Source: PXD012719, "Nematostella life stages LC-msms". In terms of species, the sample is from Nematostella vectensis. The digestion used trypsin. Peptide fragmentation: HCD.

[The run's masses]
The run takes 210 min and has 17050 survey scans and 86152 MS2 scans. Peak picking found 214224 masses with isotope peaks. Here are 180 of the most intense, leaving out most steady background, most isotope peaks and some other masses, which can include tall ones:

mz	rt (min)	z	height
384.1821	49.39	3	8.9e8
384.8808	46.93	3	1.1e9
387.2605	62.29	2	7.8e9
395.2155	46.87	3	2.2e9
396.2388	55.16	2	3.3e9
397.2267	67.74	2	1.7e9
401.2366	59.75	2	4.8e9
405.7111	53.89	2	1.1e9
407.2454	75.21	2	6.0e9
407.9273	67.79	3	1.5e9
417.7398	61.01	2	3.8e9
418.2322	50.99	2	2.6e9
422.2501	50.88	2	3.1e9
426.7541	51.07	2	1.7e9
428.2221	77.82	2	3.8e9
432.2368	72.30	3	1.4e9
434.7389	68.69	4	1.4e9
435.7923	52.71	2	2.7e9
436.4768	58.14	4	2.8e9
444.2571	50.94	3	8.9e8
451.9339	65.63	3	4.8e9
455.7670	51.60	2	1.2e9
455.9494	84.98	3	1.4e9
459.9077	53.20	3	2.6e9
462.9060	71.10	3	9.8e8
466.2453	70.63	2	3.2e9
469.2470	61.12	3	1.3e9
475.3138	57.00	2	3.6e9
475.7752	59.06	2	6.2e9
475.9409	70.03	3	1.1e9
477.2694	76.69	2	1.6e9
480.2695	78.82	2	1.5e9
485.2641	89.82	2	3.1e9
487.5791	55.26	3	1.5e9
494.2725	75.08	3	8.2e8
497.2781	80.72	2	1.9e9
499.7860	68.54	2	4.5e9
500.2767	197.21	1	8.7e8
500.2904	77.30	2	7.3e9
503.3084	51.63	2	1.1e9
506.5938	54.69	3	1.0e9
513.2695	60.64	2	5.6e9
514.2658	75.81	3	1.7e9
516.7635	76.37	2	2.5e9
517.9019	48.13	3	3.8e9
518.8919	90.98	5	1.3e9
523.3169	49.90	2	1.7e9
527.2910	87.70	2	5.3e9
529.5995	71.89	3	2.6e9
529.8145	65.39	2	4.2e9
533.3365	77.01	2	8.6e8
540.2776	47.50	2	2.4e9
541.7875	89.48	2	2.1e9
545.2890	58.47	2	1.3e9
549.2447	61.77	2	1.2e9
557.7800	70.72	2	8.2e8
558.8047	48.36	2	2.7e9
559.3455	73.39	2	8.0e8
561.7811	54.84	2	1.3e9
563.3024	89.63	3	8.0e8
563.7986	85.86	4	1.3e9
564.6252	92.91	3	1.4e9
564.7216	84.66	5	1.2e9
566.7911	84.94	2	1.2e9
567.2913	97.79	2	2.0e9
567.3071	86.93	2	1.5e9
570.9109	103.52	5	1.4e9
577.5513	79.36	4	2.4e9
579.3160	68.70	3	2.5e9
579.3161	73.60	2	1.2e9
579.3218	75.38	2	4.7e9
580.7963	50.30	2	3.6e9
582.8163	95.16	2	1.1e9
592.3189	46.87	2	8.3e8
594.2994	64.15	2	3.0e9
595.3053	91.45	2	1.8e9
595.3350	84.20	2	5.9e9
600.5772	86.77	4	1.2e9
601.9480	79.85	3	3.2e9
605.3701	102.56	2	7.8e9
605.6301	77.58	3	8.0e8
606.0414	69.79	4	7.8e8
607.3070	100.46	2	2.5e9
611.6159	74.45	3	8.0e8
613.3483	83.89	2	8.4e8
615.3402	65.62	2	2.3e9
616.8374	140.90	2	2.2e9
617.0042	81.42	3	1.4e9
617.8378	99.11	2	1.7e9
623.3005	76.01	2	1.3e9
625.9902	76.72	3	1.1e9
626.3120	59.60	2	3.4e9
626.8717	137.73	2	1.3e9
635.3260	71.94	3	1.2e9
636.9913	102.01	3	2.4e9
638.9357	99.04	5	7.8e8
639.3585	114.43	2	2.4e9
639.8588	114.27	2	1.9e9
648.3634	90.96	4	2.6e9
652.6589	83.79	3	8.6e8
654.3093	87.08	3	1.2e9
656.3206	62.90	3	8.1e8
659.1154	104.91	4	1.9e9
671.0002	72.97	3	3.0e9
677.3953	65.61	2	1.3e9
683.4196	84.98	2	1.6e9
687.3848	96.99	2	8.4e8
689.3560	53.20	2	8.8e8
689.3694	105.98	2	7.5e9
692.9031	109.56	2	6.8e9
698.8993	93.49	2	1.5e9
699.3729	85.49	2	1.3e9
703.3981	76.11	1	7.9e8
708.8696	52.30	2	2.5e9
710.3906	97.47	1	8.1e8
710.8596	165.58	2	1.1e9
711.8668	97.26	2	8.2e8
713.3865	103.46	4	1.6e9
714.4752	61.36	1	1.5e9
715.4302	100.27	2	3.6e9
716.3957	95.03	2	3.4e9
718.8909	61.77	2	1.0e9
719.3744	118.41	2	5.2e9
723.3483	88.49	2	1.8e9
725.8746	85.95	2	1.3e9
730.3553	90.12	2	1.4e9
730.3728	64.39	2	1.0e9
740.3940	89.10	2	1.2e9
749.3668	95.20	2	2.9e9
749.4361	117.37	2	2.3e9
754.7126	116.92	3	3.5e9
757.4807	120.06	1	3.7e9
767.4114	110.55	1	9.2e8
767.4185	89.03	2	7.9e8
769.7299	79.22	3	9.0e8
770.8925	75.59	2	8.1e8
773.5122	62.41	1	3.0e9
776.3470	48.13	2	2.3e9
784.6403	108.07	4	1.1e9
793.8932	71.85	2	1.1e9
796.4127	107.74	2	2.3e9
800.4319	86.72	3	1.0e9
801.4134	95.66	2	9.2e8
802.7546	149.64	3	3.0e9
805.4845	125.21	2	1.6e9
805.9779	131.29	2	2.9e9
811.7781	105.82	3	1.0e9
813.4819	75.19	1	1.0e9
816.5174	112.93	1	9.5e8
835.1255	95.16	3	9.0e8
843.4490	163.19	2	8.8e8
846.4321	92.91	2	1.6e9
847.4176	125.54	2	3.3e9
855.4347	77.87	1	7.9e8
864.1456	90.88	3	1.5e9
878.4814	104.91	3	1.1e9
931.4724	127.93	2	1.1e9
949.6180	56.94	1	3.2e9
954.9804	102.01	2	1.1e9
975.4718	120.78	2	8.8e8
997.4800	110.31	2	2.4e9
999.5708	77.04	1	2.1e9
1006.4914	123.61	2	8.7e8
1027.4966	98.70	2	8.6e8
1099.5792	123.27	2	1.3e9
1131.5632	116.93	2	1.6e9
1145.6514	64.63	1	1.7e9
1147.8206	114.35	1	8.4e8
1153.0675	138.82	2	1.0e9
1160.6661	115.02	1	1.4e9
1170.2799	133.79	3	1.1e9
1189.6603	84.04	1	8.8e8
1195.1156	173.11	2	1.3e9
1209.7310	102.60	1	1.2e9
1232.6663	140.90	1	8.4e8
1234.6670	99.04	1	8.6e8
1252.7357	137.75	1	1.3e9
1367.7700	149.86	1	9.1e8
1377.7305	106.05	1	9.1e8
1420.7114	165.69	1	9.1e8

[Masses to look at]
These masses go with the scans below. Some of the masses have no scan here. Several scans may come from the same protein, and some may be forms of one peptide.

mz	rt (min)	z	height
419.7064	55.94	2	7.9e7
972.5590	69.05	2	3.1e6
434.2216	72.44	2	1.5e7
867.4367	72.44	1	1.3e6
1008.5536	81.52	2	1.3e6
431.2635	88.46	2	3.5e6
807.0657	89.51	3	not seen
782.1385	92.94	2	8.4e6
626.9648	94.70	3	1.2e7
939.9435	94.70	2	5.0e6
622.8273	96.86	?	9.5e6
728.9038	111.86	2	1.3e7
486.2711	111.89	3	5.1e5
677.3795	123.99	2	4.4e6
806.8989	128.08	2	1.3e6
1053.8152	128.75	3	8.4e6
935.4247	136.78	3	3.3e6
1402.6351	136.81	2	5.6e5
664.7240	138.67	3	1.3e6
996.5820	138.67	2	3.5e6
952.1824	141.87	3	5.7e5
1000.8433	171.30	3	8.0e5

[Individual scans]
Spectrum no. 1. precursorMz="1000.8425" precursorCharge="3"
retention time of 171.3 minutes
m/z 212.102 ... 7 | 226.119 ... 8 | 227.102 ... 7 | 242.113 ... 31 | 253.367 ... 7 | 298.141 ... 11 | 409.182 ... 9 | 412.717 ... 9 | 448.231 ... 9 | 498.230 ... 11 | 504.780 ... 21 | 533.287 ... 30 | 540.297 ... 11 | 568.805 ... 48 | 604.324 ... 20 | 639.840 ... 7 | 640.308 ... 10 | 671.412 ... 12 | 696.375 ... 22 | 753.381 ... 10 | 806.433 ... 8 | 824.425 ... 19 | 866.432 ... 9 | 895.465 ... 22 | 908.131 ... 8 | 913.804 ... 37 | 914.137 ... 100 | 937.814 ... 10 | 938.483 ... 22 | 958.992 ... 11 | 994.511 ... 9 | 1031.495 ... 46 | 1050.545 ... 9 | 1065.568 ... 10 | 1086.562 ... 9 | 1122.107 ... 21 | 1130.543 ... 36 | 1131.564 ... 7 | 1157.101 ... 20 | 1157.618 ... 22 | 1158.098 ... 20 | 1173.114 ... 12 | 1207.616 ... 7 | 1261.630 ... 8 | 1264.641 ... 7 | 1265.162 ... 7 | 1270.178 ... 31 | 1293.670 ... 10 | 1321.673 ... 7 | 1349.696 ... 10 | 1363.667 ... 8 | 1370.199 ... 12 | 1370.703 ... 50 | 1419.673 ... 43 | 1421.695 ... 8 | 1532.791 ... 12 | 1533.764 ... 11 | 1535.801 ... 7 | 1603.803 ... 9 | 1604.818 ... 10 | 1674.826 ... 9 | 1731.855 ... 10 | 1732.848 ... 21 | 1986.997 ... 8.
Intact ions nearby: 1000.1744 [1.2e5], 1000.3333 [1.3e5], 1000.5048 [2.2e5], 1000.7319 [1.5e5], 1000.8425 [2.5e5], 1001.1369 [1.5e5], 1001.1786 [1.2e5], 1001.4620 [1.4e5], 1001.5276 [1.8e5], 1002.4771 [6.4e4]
Sequence: TSAPGGGSAAAAIAAIGAALGTMVGFMSYGNKK with an M+2 precursor, probability 90%
Protein: Formimidoyltransferase-cyclodeaminase (NEMVEDRAFT_v1g162049, A7RRV9)
Explained peaks:
m/z 696.375: y6+
m/z 1031.495: y9+
m/z 1261.630: y11+
m/z 1419.673: y13+
m/z 1603.803: y15+
m/z 1674.826: y16+
m/z 1731.855: y17+
m/z 866.432: y17++
m/z 1986.997: y20+
m/z 1050.545: y21++
m/z 1157.101: y24++
m/z 1264.641: y27++
m/z 1321.673: y29++
m/z 1370.199: y30++
m/z 913.804: y30+++
m/z 242.113: b3-H2O+
m/z 994.511: p-NH3+++
m/z 212.102: internal PGG
m/z 226.119: internal APG
m/z 914.137: y30+++ 13C
m/z 1370.703: y30++ 13C
m/z 1604.818: y15+ 13C
m/z 1732.848: y17+ 13C

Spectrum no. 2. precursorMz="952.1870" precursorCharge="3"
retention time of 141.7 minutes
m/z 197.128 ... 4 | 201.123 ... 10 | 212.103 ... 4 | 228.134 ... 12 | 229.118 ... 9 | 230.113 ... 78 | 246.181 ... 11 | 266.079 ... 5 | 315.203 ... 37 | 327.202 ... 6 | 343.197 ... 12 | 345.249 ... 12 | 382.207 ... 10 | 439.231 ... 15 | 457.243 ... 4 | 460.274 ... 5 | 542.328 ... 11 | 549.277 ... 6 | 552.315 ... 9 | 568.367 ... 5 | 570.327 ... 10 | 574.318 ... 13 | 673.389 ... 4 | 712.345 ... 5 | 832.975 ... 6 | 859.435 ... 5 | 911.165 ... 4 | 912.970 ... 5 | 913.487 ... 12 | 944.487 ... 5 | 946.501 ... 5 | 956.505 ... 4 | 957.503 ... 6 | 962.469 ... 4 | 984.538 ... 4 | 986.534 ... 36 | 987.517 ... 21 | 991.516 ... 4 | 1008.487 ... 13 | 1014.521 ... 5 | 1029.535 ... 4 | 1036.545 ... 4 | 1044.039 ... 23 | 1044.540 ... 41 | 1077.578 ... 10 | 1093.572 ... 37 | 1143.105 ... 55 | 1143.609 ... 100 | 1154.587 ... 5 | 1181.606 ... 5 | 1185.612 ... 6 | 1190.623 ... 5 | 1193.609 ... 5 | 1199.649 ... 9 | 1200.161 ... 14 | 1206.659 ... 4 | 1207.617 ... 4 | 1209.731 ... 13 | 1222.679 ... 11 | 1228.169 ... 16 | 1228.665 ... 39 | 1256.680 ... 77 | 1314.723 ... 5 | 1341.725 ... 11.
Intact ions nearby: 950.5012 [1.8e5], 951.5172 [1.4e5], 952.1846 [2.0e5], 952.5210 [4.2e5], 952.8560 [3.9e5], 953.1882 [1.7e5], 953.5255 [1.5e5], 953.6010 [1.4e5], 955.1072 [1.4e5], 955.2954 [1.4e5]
Sequence: TAGIGGIVVDFC[Carbamidomethyl]PLRLPTQWVNDVVK, probability 90%
Protein: Photolyase/cryptochrome alpha/beta domain-containing protein (NEMVEDRAFT_v1g223118, A7T6S3)
Explained peaks:
m/z 246.181: y2+
m/z 345.249: y3+
m/z 460.274: y4+
m/z 574.318: y5+
m/z 673.389: y6+
m/z 987.517: y8+
m/z 1185.612: y10+
m/z 832.975: y14++
m/z 986.534: y16++
m/z 1044.039: y17++
m/z 1093.572: y18++
m/z 1143.105: y19++
m/z 1199.649: y20++
m/z 1228.169: y21++
m/z 1256.680: y22++
m/z 1341.725: y24++
m/z 230.113: b3+
m/z 343.197: b4+
m/z 457.243: b6+
m/z 570.327: b7+
m/z 212.103: b3-H2O+
m/z 382.207: b5-H2O+
m/z 439.231: b6-H2O+
m/z 552.315: b7-H2O+
m/z 315.203: a4+
m/z 542.328: a7+
m/z 946.501: p-NH3+++
m/z 228.134: internal GIG
m/z 327.202: internal GGIV
m/z 1044.540: y17++ 13C
m/z 1143.609: y19++ 13C
m/z 1228.665: y21++ 13C

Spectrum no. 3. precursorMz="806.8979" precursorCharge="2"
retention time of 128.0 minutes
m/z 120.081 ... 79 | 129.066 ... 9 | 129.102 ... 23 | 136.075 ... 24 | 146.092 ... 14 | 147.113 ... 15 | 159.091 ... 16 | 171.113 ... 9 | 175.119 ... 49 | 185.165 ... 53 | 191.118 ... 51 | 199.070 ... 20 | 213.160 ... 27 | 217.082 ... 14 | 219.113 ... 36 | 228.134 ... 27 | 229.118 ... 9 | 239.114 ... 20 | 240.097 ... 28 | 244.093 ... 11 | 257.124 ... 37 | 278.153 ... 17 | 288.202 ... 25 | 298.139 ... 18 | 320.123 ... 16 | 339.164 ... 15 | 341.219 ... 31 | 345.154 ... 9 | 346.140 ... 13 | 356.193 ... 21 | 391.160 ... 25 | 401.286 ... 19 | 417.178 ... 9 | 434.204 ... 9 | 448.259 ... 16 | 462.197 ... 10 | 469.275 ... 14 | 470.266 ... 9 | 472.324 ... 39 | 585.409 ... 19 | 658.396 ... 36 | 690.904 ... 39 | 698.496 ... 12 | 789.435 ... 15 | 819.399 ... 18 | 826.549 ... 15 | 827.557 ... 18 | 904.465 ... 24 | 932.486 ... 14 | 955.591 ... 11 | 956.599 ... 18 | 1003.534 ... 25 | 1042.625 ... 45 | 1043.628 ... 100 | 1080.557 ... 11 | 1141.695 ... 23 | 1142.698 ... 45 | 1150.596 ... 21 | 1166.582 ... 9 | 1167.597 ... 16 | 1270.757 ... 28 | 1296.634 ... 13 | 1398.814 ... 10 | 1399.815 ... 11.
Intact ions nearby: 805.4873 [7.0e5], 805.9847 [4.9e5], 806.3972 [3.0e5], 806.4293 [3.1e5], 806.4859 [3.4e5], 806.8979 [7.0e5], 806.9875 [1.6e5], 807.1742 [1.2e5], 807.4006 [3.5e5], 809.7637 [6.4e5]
Sequence: ESVESFIEEC[Carbamidomethyl]IIR with an M+2 precursor, probability 99%
Protein: Photolyase/cryptochrome alpha/beta domain-containing protein (NEMVEDRAFT_v1g223118, A7T6S3)
Explained peaks:
m/z 175.119: y1+
m/z 288.202: y2+
m/z 401.286: y3+
m/z 819.399: y6+
m/z 932.486: y7+
m/z 1166.582: y9+
m/z 217.082: b2+
m/z 199.070: b2-H2O+
m/z 298.139: b3-H2O+
m/z 120.081: immonium F

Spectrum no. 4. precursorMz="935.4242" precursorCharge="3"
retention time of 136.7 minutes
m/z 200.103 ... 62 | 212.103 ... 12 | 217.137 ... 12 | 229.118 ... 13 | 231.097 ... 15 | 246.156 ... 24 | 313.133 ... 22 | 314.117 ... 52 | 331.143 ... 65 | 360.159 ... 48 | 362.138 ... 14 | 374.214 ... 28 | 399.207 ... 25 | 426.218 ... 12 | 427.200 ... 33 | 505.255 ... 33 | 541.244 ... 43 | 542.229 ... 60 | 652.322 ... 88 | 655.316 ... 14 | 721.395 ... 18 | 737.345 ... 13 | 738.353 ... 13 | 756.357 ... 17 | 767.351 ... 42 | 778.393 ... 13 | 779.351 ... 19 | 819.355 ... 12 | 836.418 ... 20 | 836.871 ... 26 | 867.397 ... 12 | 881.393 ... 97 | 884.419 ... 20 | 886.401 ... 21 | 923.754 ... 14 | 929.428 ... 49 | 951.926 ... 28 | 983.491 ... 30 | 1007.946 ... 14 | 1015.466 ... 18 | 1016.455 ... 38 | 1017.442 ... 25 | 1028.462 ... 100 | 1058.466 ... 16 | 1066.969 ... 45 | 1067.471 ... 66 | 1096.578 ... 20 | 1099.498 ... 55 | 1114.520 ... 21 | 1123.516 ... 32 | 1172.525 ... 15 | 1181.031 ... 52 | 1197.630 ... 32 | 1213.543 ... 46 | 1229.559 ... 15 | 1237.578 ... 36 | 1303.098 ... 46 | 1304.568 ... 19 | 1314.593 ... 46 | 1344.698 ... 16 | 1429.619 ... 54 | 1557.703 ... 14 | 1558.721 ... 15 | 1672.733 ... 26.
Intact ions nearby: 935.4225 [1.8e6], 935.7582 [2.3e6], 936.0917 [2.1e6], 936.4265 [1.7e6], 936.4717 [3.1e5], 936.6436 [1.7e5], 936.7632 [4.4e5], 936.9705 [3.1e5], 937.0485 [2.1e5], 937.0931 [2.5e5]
Sequence: QAMLDLTEMVDKDTNAFNDFMQAR, probability 99%
Protein: Formimidoyltransferase-cyclodeaminase (NEMVEDRAFT_v1g162049, A7RRV9)
Explained peaks:
m/z 246.156: y2+
m/z 374.214: y3+
m/z 505.255: y4+
m/z 652.322: y5+
m/z 767.351: y6+
m/z 881.393: y7+
m/z 1028.462: y8+
m/z 1099.498: y9+
m/z 1213.543: y10+
m/z 1314.593: y11+
m/z 1429.619: y12+
m/z 1557.703: y13+
m/z 779.351: y13++
m/z 1672.733: y14+
m/z 836.871: y14++
m/z 886.401: y15++
m/z 951.926: y16++
m/z 1016.455: y17++
m/z 1066.969: y18++
m/z 1123.516: y19++
m/z 1181.031: y20++
m/z 1237.578: y21++
m/z 1303.098: y22++
m/z 200.103: b2+
m/z 331.143: b3+
m/z 1007.946: y17-NH3++
m/z 1058.466: y18-NH3++
m/z 1172.525: y20-NH3++
m/z 313.133: b3-H2O+
m/z 314.117: b3-NH3+
m/z 426.218: b4-H2O+
m/z 427.200: b4-NH3+
m/z 541.244: b5-H2O+
m/z 542.229: b5-NH3+
m/z 655.316: b6-NH3+
m/z 756.357: b7-NH3+
m/z 884.419: b8-H2O+
m/z 1015.466: b9-H2O+
m/z 1114.520: b10-H2O+
m/z 1229.559: b11-H2O+
m/z 929.428: p-H2O+++
m/z 229.118: internal LD
m/z 231.097: internal TE
m/z 360.159: internal MLD
m/z 362.138: internal TEM
m/z 1067.471: y18++ 13C
Probably co-isolated: VTDPNFTLFDFAQSLR, charge 2, m/z 935.97; its peaks: y6+ 721.395, y8+ 983.491, y9+ 1096.578, y10+ 1197.630, y11+ 1344.698

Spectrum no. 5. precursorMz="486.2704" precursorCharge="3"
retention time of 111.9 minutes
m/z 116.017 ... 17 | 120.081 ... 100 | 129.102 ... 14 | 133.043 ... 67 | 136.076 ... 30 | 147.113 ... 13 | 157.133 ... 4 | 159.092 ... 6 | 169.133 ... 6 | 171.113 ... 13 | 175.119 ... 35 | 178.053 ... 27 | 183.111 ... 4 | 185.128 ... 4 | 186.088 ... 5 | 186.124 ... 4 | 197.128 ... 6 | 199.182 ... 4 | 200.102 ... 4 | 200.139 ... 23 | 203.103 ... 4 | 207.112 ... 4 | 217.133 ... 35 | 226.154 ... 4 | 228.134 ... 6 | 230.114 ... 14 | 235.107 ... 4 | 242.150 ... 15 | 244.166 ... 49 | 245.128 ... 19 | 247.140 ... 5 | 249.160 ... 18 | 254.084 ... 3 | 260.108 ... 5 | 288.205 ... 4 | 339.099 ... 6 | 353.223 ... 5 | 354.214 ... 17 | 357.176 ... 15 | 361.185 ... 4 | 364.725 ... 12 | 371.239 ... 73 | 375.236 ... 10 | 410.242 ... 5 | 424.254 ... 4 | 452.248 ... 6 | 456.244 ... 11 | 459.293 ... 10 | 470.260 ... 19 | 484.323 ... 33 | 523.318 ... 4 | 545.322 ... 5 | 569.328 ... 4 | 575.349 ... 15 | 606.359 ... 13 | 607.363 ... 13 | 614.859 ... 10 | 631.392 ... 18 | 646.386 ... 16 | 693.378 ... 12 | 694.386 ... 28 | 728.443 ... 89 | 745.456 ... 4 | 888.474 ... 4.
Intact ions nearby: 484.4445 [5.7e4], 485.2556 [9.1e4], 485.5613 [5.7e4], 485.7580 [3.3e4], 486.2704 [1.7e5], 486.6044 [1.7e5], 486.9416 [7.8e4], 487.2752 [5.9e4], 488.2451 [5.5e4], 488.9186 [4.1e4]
Sequence: LGALDVC[Carbamidomethyl]PFIPVR, probability 99%
Protein: Formimidoyltransferase-cyclodeaminase (NEMVEDRAFT_v1g162049, A7RRV9)
Explained peaks:
m/z 175.119: y1+
m/z 371.239: y3+
m/z 186.124: y3++
m/z 484.323: y4+
m/z 631.392: y5+
m/z 728.443: y6+
m/z 364.725: y6++
m/z 888.474: y7+
m/z 171.113: b2+
m/z 242.150: b3+
m/z 470.260: b5+
m/z 569.328: b6+
m/z 354.214: y3-NH3+
m/z 452.248: b5-H2O+
m/z 157.133: internal AL-CO
m/z 169.133: internal PV-CO
m/z 185.128: internal AL
m/z 197.128: internal PV
m/z 217.133: internal PF-CO
m/z 245.128: internal PF
m/z 260.108: internal VC[Carbamidomethyl]
m/z 357.176: internal GALD
m/z 120.081: immonium F
m/z 133.043: immonium C(cam)

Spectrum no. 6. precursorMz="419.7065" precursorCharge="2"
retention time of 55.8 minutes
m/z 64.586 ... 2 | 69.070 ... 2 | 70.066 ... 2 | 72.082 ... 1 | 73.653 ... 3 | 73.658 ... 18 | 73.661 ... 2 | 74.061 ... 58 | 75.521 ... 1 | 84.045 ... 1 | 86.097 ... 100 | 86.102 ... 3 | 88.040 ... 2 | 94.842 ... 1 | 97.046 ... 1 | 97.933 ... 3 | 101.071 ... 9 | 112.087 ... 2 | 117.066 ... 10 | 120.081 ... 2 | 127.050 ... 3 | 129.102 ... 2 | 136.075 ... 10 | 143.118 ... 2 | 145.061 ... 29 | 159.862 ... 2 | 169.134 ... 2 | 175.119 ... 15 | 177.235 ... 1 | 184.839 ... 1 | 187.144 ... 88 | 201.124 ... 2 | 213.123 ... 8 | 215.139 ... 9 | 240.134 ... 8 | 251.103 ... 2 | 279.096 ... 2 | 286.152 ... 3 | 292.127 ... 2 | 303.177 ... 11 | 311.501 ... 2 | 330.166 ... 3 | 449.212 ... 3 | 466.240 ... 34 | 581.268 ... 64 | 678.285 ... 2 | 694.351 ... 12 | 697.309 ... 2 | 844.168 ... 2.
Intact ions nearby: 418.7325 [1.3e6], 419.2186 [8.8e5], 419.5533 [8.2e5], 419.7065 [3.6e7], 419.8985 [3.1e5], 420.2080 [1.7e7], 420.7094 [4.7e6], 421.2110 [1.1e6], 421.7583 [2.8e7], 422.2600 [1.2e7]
Sequence: no reliable match

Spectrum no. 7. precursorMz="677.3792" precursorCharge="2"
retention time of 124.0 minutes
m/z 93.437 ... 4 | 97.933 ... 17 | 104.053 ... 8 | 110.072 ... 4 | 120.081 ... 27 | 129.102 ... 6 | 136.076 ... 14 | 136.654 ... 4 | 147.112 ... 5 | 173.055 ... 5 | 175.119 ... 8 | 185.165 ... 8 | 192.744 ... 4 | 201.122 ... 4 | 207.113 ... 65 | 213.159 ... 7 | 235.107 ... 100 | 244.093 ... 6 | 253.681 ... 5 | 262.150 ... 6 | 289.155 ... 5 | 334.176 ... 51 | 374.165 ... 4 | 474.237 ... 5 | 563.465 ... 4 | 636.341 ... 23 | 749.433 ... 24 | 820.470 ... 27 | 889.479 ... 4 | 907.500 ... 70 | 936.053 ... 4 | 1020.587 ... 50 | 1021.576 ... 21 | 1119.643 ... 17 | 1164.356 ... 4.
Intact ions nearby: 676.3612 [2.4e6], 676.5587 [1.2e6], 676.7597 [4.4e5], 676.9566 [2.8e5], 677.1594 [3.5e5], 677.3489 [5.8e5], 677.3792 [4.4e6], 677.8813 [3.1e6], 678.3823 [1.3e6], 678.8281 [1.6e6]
Sequence: SFVLSAINFISR, probability 99%
Protein: Transmembrane protein 33 (NEMVEDRAFT_v1g107256, A7S746)
Explained peaks:
m/z 175.119: y1+
m/z 262.150: y2+
m/z 636.341: y5+
m/z 749.433: y6+
m/z 820.470: y7+
m/z 907.500: y8+
m/z 1020.587: y9+
m/z 1119.643: y10+
m/z 235.107: b2+
m/z 334.176: b3+
m/z 889.479: y8-H2O+
m/z 207.113: a2+
m/z 185.165: internal VL-CO
m/z 201.122: internal LS
m/z 213.159: internal VL
m/z 120.081: immonium F

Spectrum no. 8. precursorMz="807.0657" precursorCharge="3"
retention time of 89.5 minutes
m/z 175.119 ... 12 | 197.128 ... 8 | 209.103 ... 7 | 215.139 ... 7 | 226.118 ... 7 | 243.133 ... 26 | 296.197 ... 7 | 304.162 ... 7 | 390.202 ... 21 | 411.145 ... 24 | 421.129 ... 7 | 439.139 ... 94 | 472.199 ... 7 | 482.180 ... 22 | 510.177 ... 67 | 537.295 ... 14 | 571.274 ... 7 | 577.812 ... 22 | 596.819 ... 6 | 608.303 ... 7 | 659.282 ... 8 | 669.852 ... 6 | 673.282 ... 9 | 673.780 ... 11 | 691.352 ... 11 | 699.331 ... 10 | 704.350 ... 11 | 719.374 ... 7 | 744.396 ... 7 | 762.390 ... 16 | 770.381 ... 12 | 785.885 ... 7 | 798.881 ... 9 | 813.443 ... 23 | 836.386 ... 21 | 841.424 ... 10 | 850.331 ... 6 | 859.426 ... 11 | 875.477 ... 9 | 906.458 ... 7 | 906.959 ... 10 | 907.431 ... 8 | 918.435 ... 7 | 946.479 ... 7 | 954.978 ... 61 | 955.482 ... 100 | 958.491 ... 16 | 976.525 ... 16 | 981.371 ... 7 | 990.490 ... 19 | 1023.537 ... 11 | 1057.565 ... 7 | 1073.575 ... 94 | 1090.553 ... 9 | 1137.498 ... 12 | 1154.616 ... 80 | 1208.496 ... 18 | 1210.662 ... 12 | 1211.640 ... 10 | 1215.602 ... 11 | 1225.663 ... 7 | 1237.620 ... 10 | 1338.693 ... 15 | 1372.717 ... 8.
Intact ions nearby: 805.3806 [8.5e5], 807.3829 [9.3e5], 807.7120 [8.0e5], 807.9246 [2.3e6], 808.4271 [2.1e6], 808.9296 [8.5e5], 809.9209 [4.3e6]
Sequence: HDLQYLAISYPQSAISQNNEK, probability 90%
Protein: Protein DD3-3 (NEMVEDRAFT_v1g100529, A7S197)
Explained peaks:
m/z 390.202: y3+
m/z 990.490: y9+
m/z 1215.602: y11+
m/z 608.303: y11++
m/z 770.381: b6+
m/z 841.424: b7+
m/z 958.491: b17++
m/z 954.978: y17-NH3++
m/z 1023.537: b9-H2O+
m/z 785.885: b14-NH3++
m/z 955.482: y17-NH3++ 13C

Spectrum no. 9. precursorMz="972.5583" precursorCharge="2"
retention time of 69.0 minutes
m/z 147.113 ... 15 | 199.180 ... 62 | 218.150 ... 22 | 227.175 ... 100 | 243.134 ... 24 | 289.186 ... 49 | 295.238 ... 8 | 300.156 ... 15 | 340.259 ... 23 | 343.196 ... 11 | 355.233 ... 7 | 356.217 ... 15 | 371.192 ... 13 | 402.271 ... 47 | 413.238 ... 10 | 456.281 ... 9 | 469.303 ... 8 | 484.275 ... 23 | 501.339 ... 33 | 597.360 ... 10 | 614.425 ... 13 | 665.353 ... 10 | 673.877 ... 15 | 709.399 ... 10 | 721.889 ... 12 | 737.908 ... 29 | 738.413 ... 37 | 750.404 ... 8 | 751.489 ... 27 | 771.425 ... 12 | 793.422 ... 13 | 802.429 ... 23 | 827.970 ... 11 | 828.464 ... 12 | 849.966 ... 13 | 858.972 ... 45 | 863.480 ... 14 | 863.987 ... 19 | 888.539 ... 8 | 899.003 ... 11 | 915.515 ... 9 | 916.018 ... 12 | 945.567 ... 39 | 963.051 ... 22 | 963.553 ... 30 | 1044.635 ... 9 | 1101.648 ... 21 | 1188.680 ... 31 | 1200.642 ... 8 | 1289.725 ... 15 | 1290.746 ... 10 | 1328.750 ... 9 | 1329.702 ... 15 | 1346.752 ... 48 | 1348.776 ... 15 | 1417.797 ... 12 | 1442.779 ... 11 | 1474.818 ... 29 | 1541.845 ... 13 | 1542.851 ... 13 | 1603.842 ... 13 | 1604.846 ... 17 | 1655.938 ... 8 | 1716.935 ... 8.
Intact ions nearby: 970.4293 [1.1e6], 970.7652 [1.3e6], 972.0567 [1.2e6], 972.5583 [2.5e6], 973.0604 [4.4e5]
Sequence: no reliable match

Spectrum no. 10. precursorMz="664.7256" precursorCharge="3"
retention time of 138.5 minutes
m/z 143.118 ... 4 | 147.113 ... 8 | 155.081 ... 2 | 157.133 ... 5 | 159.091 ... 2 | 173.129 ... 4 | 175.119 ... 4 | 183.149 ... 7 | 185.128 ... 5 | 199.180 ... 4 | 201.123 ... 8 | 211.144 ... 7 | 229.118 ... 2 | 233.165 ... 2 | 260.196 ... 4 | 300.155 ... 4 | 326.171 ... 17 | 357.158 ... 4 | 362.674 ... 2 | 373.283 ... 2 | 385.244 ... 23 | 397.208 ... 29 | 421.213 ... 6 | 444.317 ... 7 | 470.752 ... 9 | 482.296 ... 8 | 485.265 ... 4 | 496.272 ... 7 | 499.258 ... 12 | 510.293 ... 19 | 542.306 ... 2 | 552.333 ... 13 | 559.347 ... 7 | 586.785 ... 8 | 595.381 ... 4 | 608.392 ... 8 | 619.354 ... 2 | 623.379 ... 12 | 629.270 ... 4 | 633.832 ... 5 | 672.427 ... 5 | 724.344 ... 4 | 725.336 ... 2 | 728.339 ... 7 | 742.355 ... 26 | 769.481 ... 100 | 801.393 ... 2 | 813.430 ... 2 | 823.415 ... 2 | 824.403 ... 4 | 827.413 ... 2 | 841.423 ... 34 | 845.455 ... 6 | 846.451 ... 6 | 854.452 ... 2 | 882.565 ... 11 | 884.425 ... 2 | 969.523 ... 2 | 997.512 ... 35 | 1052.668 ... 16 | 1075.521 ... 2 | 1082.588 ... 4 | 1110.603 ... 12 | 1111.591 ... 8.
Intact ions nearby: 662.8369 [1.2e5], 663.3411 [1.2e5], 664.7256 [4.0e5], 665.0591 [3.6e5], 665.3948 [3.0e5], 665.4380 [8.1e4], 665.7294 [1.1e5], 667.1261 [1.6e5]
Sequence: LPVC[Carbamidomethyl]GSQVVGLIPLDAILK, probability 99%
Protein: Formimidoyltransferase-cyclodeaminase (NEMVEDRAFT_v1g162049, A7RRV9)
Explained peaks:
m/z 147.113: y1+
m/z 260.196: y2+
m/z 373.283: y3+
m/z 444.317: y4+
m/z 559.347: y5+
m/z 672.427: y6+
m/z 769.481: y7+
m/z 385.244: y7++
m/z 882.565: y8+
m/z 1052.668: y10+
m/z 211.144: b2+
m/z 742.355: b7+
m/z 841.423: b8+
m/z 997.512: b10+
m/z 1110.603: b11+
m/z 724.344: b7-H2O+
m/z 823.415: b8-H2O+
m/z 824.403: b8-NH3+
m/z 183.149: a2+
m/z 813.430: a8+
m/z 969.523: a10+
m/z 157.133: internal AI-CO
m/z 185.128: internal AI
m/z 201.123: internal LD-CO
m/z 229.118: internal LD
m/z 300.155: internal LDA
m/z 326.171: internal PLD
m/z 357.158: internal PVC[Carbamidomethyl]
m/z 397.208: internal PLDA
m/z 510.293: internal PLDAI
m/z 623.379: internal PLDAIL
m/z 629.270: internal PVC[Carbamidomethyl]GSQ

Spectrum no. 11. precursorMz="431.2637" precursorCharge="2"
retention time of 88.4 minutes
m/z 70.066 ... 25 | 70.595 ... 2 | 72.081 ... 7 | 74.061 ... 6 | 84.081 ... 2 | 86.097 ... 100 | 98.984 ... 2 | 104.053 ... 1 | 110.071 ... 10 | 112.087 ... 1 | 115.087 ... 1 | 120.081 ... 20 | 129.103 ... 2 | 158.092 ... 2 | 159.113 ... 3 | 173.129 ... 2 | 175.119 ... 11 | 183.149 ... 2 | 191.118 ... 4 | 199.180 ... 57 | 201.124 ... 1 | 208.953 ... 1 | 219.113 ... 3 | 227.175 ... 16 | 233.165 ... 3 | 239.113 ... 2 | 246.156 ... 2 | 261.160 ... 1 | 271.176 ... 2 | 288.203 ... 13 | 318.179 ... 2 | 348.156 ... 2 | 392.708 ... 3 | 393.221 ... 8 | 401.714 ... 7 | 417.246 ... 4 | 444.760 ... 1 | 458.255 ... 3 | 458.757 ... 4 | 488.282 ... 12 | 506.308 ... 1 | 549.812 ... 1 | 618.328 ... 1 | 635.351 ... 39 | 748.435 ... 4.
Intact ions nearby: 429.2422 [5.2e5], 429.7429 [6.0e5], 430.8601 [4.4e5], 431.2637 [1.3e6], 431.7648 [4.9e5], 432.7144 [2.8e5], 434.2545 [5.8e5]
Sequence: LLFAELR, probability 99%
Protein: Transmembrane protein 33 (NEMVEDRAFT_v1g107256, A7S746)
Explained peaks:
m/z 175.119: y1+
m/z 288.203: y2+
m/z 417.246: y3+
m/z 488.282: y4+
m/z 635.351: y5+
m/z 318.179: y5++
m/z 748.435: y6+
m/z 227.175: b2+
m/z 158.092: y1-NH3+
m/z 271.176: y2-NH3+
m/z 618.328: y5-NH3+
m/z 199.180: a2+
m/z 191.118: internal FA-CO
m/z 219.113: internal FA
m/z 233.165: internal LF-CO
m/z 261.160: internal LF
m/z 348.156: internal FAE
m/z 86.097: immonium L/I
m/z 112.087: immonium R-NH3
m/z 120.081: immonium F

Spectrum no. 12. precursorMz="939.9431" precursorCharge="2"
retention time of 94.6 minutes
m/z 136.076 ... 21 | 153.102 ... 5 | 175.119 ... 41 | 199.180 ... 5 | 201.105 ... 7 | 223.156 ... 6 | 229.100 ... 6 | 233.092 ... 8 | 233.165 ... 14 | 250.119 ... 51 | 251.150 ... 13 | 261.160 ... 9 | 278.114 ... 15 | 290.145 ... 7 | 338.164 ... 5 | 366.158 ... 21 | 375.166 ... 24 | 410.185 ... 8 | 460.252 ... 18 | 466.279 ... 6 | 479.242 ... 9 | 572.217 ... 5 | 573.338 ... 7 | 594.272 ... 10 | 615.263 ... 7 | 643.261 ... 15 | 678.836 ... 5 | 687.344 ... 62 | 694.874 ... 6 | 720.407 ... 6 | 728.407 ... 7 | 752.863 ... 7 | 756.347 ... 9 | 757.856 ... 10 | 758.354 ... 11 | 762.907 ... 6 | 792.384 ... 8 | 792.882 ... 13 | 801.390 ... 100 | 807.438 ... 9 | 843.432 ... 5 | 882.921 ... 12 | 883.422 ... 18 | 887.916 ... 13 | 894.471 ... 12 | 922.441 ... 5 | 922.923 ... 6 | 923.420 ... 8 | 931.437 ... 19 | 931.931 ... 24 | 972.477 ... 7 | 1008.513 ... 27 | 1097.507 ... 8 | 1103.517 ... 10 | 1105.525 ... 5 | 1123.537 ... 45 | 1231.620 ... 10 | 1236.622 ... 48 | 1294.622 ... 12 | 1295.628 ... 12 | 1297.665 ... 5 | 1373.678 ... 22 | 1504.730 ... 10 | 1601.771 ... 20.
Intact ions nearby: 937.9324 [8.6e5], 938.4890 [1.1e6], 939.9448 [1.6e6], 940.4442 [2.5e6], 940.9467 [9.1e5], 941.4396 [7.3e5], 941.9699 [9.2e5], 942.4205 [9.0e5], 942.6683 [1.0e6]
Sequence: NYPMHLDNSSFLGLDR, probability 99%
Protein: Protein DD3-3 (NEMVEDRAFT_v1g100529, A7S197)
Explained peaks:
m/z 175.119: y1+
m/z 290.145: y2+
m/z 460.252: y4+
m/z 573.338: y5+
m/z 720.407: y6+
m/z 807.438: y7+
m/z 894.471: y8+
m/z 1008.513: y9+
m/z 1123.537: y10+
m/z 1236.622: y11+
m/z 1373.678: y12+
m/z 687.344: y12++
m/z 1504.730: y13+
m/z 752.863: y13++
m/z 1601.771: y14+
m/z 801.390: y14++
m/z 882.921: y15++
m/z 278.114: b2+
m/z 375.166: b3+
m/z 643.261: b5+
m/z 756.347: b6+
m/z 1105.525: y10-H2O+
m/z 678.836: y12-NH3++
m/z 792.384: y14-H2O++
m/z 792.882: y14-NH3++
m/z 250.119: a2+
m/z 931.437: p-NH3++
m/z 201.105: internal PM-CO
m/z 223.156: internal HL-CO
m/z 229.100: internal PM
m/z 233.165: internal FL-CO
m/z 251.150: internal HL
m/z 261.160: internal FL
m/z 366.158: internal PMH
m/z 479.242: internal PMHL
m/z 594.272: internal PMHLD
m/z 136.076: immonium Y
m/z 883.422: y15++ 13C
m/z 931.931: p-NH3++ 13C

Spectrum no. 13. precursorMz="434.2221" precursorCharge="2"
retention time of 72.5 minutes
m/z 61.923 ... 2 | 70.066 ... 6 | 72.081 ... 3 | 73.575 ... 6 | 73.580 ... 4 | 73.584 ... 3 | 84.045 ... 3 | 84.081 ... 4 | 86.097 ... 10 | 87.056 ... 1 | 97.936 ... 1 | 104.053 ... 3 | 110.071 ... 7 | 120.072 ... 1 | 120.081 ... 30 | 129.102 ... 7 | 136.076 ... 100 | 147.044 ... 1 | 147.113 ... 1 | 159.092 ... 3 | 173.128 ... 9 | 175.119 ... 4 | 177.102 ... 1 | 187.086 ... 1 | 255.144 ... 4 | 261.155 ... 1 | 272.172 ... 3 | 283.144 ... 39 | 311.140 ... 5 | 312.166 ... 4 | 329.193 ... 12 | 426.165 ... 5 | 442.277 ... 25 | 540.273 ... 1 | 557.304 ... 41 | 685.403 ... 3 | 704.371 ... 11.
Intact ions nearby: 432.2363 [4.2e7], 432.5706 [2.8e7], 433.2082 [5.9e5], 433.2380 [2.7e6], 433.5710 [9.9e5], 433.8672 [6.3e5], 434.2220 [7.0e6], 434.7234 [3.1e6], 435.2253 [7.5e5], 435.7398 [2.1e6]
Sequence: YFDLGPR, probability 99%
Protein: Protein DD3-3 (NEMVEDRAFT_v1g100529, A7S197)
Explained peaks:
m/z 175.119: y1+
m/z 272.172: y2+
m/z 329.193: y3+
m/z 442.277: y4+
m/z 557.304: y5+
m/z 704.371: y6+
m/z 311.140: b2+
m/z 426.165: b3+
m/z 255.144: y2-NH3+
m/z 312.166: y3-NH3+
m/z 540.273: y5-NH3+
m/z 283.144: a2+
m/z 70.066: immonium P
m/z 86.097: immonium L/I
m/z 120.081: immonium F
m/z 136.076: immonium Y

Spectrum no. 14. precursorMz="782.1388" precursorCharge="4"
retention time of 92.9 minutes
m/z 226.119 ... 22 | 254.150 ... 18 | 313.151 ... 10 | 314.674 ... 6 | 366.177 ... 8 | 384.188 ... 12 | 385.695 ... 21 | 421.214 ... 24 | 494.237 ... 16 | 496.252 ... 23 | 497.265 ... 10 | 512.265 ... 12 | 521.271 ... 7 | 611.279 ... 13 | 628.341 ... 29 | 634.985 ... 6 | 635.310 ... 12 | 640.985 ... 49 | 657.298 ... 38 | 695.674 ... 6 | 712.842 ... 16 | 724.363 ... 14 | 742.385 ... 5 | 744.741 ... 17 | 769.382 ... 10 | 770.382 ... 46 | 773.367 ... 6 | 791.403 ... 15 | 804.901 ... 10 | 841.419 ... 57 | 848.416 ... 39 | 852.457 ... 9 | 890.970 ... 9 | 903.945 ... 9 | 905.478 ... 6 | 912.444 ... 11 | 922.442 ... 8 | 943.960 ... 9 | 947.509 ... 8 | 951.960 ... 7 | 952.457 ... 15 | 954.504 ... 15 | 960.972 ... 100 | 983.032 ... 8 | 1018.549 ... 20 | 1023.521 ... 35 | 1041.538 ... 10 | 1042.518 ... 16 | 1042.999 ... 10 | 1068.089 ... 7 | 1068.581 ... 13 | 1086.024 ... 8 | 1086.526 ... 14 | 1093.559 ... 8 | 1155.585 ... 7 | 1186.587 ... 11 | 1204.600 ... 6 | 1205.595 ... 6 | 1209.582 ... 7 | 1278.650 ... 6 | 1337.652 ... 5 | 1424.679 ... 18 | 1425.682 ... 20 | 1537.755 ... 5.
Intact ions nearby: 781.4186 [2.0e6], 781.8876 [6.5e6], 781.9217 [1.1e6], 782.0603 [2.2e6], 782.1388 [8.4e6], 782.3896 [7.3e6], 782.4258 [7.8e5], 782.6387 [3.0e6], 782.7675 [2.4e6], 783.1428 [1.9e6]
Sequence: HDLQYLAISYPQSAISQNNEKLDYTGR with an M+1 precursor, probability 99%
Protein: Protein DD3-3 (NEMVEDRAFT_v1g100529, A7S197)
Explained peaks:
m/z 496.252: y4+
m/z 611.279: y5+
m/z 724.363: y6+
m/z 852.457: y7+
m/z 1209.582: y10+
m/z 1337.652: y11+
m/z 1424.679: y12+
m/z 712.842: y12++
m/z 1537.755: y13+
m/z 769.382: y13++
m/z 804.901: y14++
m/z 848.416: y15++
m/z 912.444: y16++
m/z 960.972: y17++
m/z 640.985: y17+++
m/z 1042.518: y18++
m/z 1086.024: y19++
m/z 366.177: b3+
m/z 494.237: b4+
m/z 657.298: b5+
m/z 770.382: b6+
m/z 385.695: b6++
m/z 841.419: b7+
m/z 421.214: b7++
m/z 954.504: b8+
m/z 1041.538: b9+
m/z 521.271: b9++
m/z 1204.600: b10+
m/z 903.945: y16-NH3++
m/z 951.960: y17-H2O++
m/z 952.457: y17-NH3++
m/z 1023.521: b9-H2O+
m/z 512.265: b9-H2O++
m/z 1186.587: b10-H2O+
m/z 742.385: a6+
m/z 226.119: internal PQ
m/z 313.151: internal PQS
m/z 384.188: internal PQSA
m/z 1086.526: y19++ 13C
m/z 1205.595: b10+ 13C
m/z 1425.682: y12+ 13C

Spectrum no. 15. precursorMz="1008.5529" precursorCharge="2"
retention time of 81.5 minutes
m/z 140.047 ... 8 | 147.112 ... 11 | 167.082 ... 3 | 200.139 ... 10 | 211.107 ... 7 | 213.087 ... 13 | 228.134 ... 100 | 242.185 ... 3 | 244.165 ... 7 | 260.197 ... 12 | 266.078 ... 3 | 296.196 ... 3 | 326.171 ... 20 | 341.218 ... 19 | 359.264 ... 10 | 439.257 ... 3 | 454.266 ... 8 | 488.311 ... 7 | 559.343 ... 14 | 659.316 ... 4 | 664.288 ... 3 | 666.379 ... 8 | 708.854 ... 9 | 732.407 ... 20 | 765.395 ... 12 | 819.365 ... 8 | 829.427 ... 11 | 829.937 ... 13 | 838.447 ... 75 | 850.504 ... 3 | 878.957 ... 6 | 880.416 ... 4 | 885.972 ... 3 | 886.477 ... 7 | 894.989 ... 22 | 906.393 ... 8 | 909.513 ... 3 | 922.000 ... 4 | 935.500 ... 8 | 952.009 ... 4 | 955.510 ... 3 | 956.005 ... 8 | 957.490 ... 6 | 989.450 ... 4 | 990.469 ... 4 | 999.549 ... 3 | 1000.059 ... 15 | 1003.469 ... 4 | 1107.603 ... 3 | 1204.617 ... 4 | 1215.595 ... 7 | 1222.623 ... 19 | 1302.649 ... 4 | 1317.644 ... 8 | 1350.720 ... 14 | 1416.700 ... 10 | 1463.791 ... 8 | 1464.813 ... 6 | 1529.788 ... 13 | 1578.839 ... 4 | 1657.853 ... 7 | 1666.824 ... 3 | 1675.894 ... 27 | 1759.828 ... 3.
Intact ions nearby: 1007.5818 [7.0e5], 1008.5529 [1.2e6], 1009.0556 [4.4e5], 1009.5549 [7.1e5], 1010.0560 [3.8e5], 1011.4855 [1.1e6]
Sequence: INLPDIKDEQYKAEVLK, probability 99%
Protein: Formimidoyltransferase-cyclodeaminase (NEMVEDRAFT_v1g162049, A7RRV9)
Explained peaks:
m/z 147.112: y1+
m/z 260.197: y2+
m/z 359.264: y3+
m/z 488.311: y4+
m/z 559.343: y5+
m/z 850.504: y7+
m/z 1107.603: y9+
m/z 1222.623: y10+
m/z 1350.720: y11+
m/z 732.407: y12++
m/z 1578.839: y13+
m/z 1675.894: y14+
m/z 838.447: y14++
m/z 894.989: y15++
m/z 952.009: y16++
m/z 228.134: b2+
m/z 341.218: b3+
m/z 666.379: b6+
m/z 909.513: b8+
m/z 1657.853: b14+
m/z 829.427: b14++
m/z 878.957: b15++
m/z 935.500: b16++
m/z 242.185: y2-H2O+
m/z 1204.617: y10-H2O+
m/z 829.937: y14-NH3++
m/z 886.477: y15-NH3++
m/z 211.107: b2-NH3+
m/z 200.139: a2+
m/z 999.549: p-H2O++
m/z 213.087: internal PD
m/z 326.171: internal LPD
m/z 439.257: internal LPDI
m/z 454.266: internal PDIK

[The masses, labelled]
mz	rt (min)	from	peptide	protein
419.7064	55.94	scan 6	unassigned	-
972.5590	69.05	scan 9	unassigned	-
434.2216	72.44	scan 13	YFDLGPR	Protein DD3-3 (A7S197)
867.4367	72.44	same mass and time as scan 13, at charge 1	YFDLGPR	Protein DD3-3 (A7S197)
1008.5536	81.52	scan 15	INLPDIKDEQYKAEVLK	Formimidoyltransferase-cyclodeaminase (A7RRV9)
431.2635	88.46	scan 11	LLFAELR	Transmembrane protein 33 (A7S746)
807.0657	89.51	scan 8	HDLQYLAISYPQSAISQNNEK	Protein DD3-3 (A7S197)
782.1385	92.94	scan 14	HDLQYLAISYPQSAISQNNEKLDYTGR with an M+1 precursor	Protein DD3-3 (A7S197)
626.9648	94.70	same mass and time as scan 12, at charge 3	NYPMHLDNSSFLGLDR	Protein DD3-3 (A7S197)
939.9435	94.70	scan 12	NYPMHLDNSSFLGLDR	Protein DD3-3 (A7S197)
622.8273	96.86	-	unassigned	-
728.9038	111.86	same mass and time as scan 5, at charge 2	LGALDVC[Carbamidomethyl]PFIPVR	Formimidoyltransferase-cyclodeaminase (A7RRV9)
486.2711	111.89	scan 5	LGALDVC[Carbamidomethyl]PFIPVR	Formimidoyltransferase-cyclodeaminase (A7RRV9)
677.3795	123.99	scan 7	SFVLSAINFISR	Transmembrane protein 33 (A7S746)
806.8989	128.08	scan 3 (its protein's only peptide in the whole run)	ESVESFIEEC[Carbamidomethyl]IIR with an M+2 precursor	Photolyase/cryptochrome alpha/beta domain-containing protein (A7T6S3) (rests on one peptide)
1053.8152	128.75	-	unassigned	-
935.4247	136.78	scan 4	QAMLDLTEMVDKDTNAFNDFMQAR	Formimidoyltransferase-cyclodeaminase (A7RRV9)
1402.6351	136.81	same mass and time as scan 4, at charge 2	QAMLDLTEMVDKDTNAFNDFMQAR	Formimidoyltransferase-cyclodeaminase (A7RRV9)
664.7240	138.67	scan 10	LPVC[Carbamidomethyl]GSQVVGLIPLDAILK	Formimidoyltransferase-cyclodeaminase (A7RRV9)
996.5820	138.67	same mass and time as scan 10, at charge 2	LPVC[Carbamidomethyl]GSQVVGLIPLDAILK	Formimidoyltransferase-cyclodeaminase (A7RRV9)
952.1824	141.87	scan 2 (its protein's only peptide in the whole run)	TAGIGGIVVDFC[Carbamidomethyl]PLRLPTQWVNDVVK	Photolyase/cryptochrome alpha/beta domain-containing protein (A7T6S3) (rests on one peptide)
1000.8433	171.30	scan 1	TSAPGGGSAAAAIAAIGAALGTMVGFMSYGNKK with an M+2 precursor	Formimidoyltransferase-cyclodeaminase (A7RRV9)

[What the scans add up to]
- Scans 1, 4, 5, 10 and 15: 5 peptides of Formimidoyltransferase-cyclodeaminase (NEMVEDRAFT_v1g162049, A7RRV9). These scans cover residues 117-129, 294-312, 382-414, 431-454 and 531-547 of its 573 residues.
- Scans 2 and 3: 2 peptides of Photolyase/cryptochrome alpha/beta domain-containing protein (NEMVEDRAFT_v1g223118, A7T6S3). These scans cover residues 106-131 and 236-248 of its 366 residues.
- Scans 7 and 11: 2 peptides of Transmembrane protein 33 (NEMVEDRAFT_v1g107256, A7S746). These scans cover residues 196-202 and 220-231 of its 246 residues.
- Scans 8, 12, 13 and 14: 4 peptides of Protein DD3-3 (NEMVEDRAFT_v1g100529, A7S197). These scans cover residues 476-525 of its 555 residues.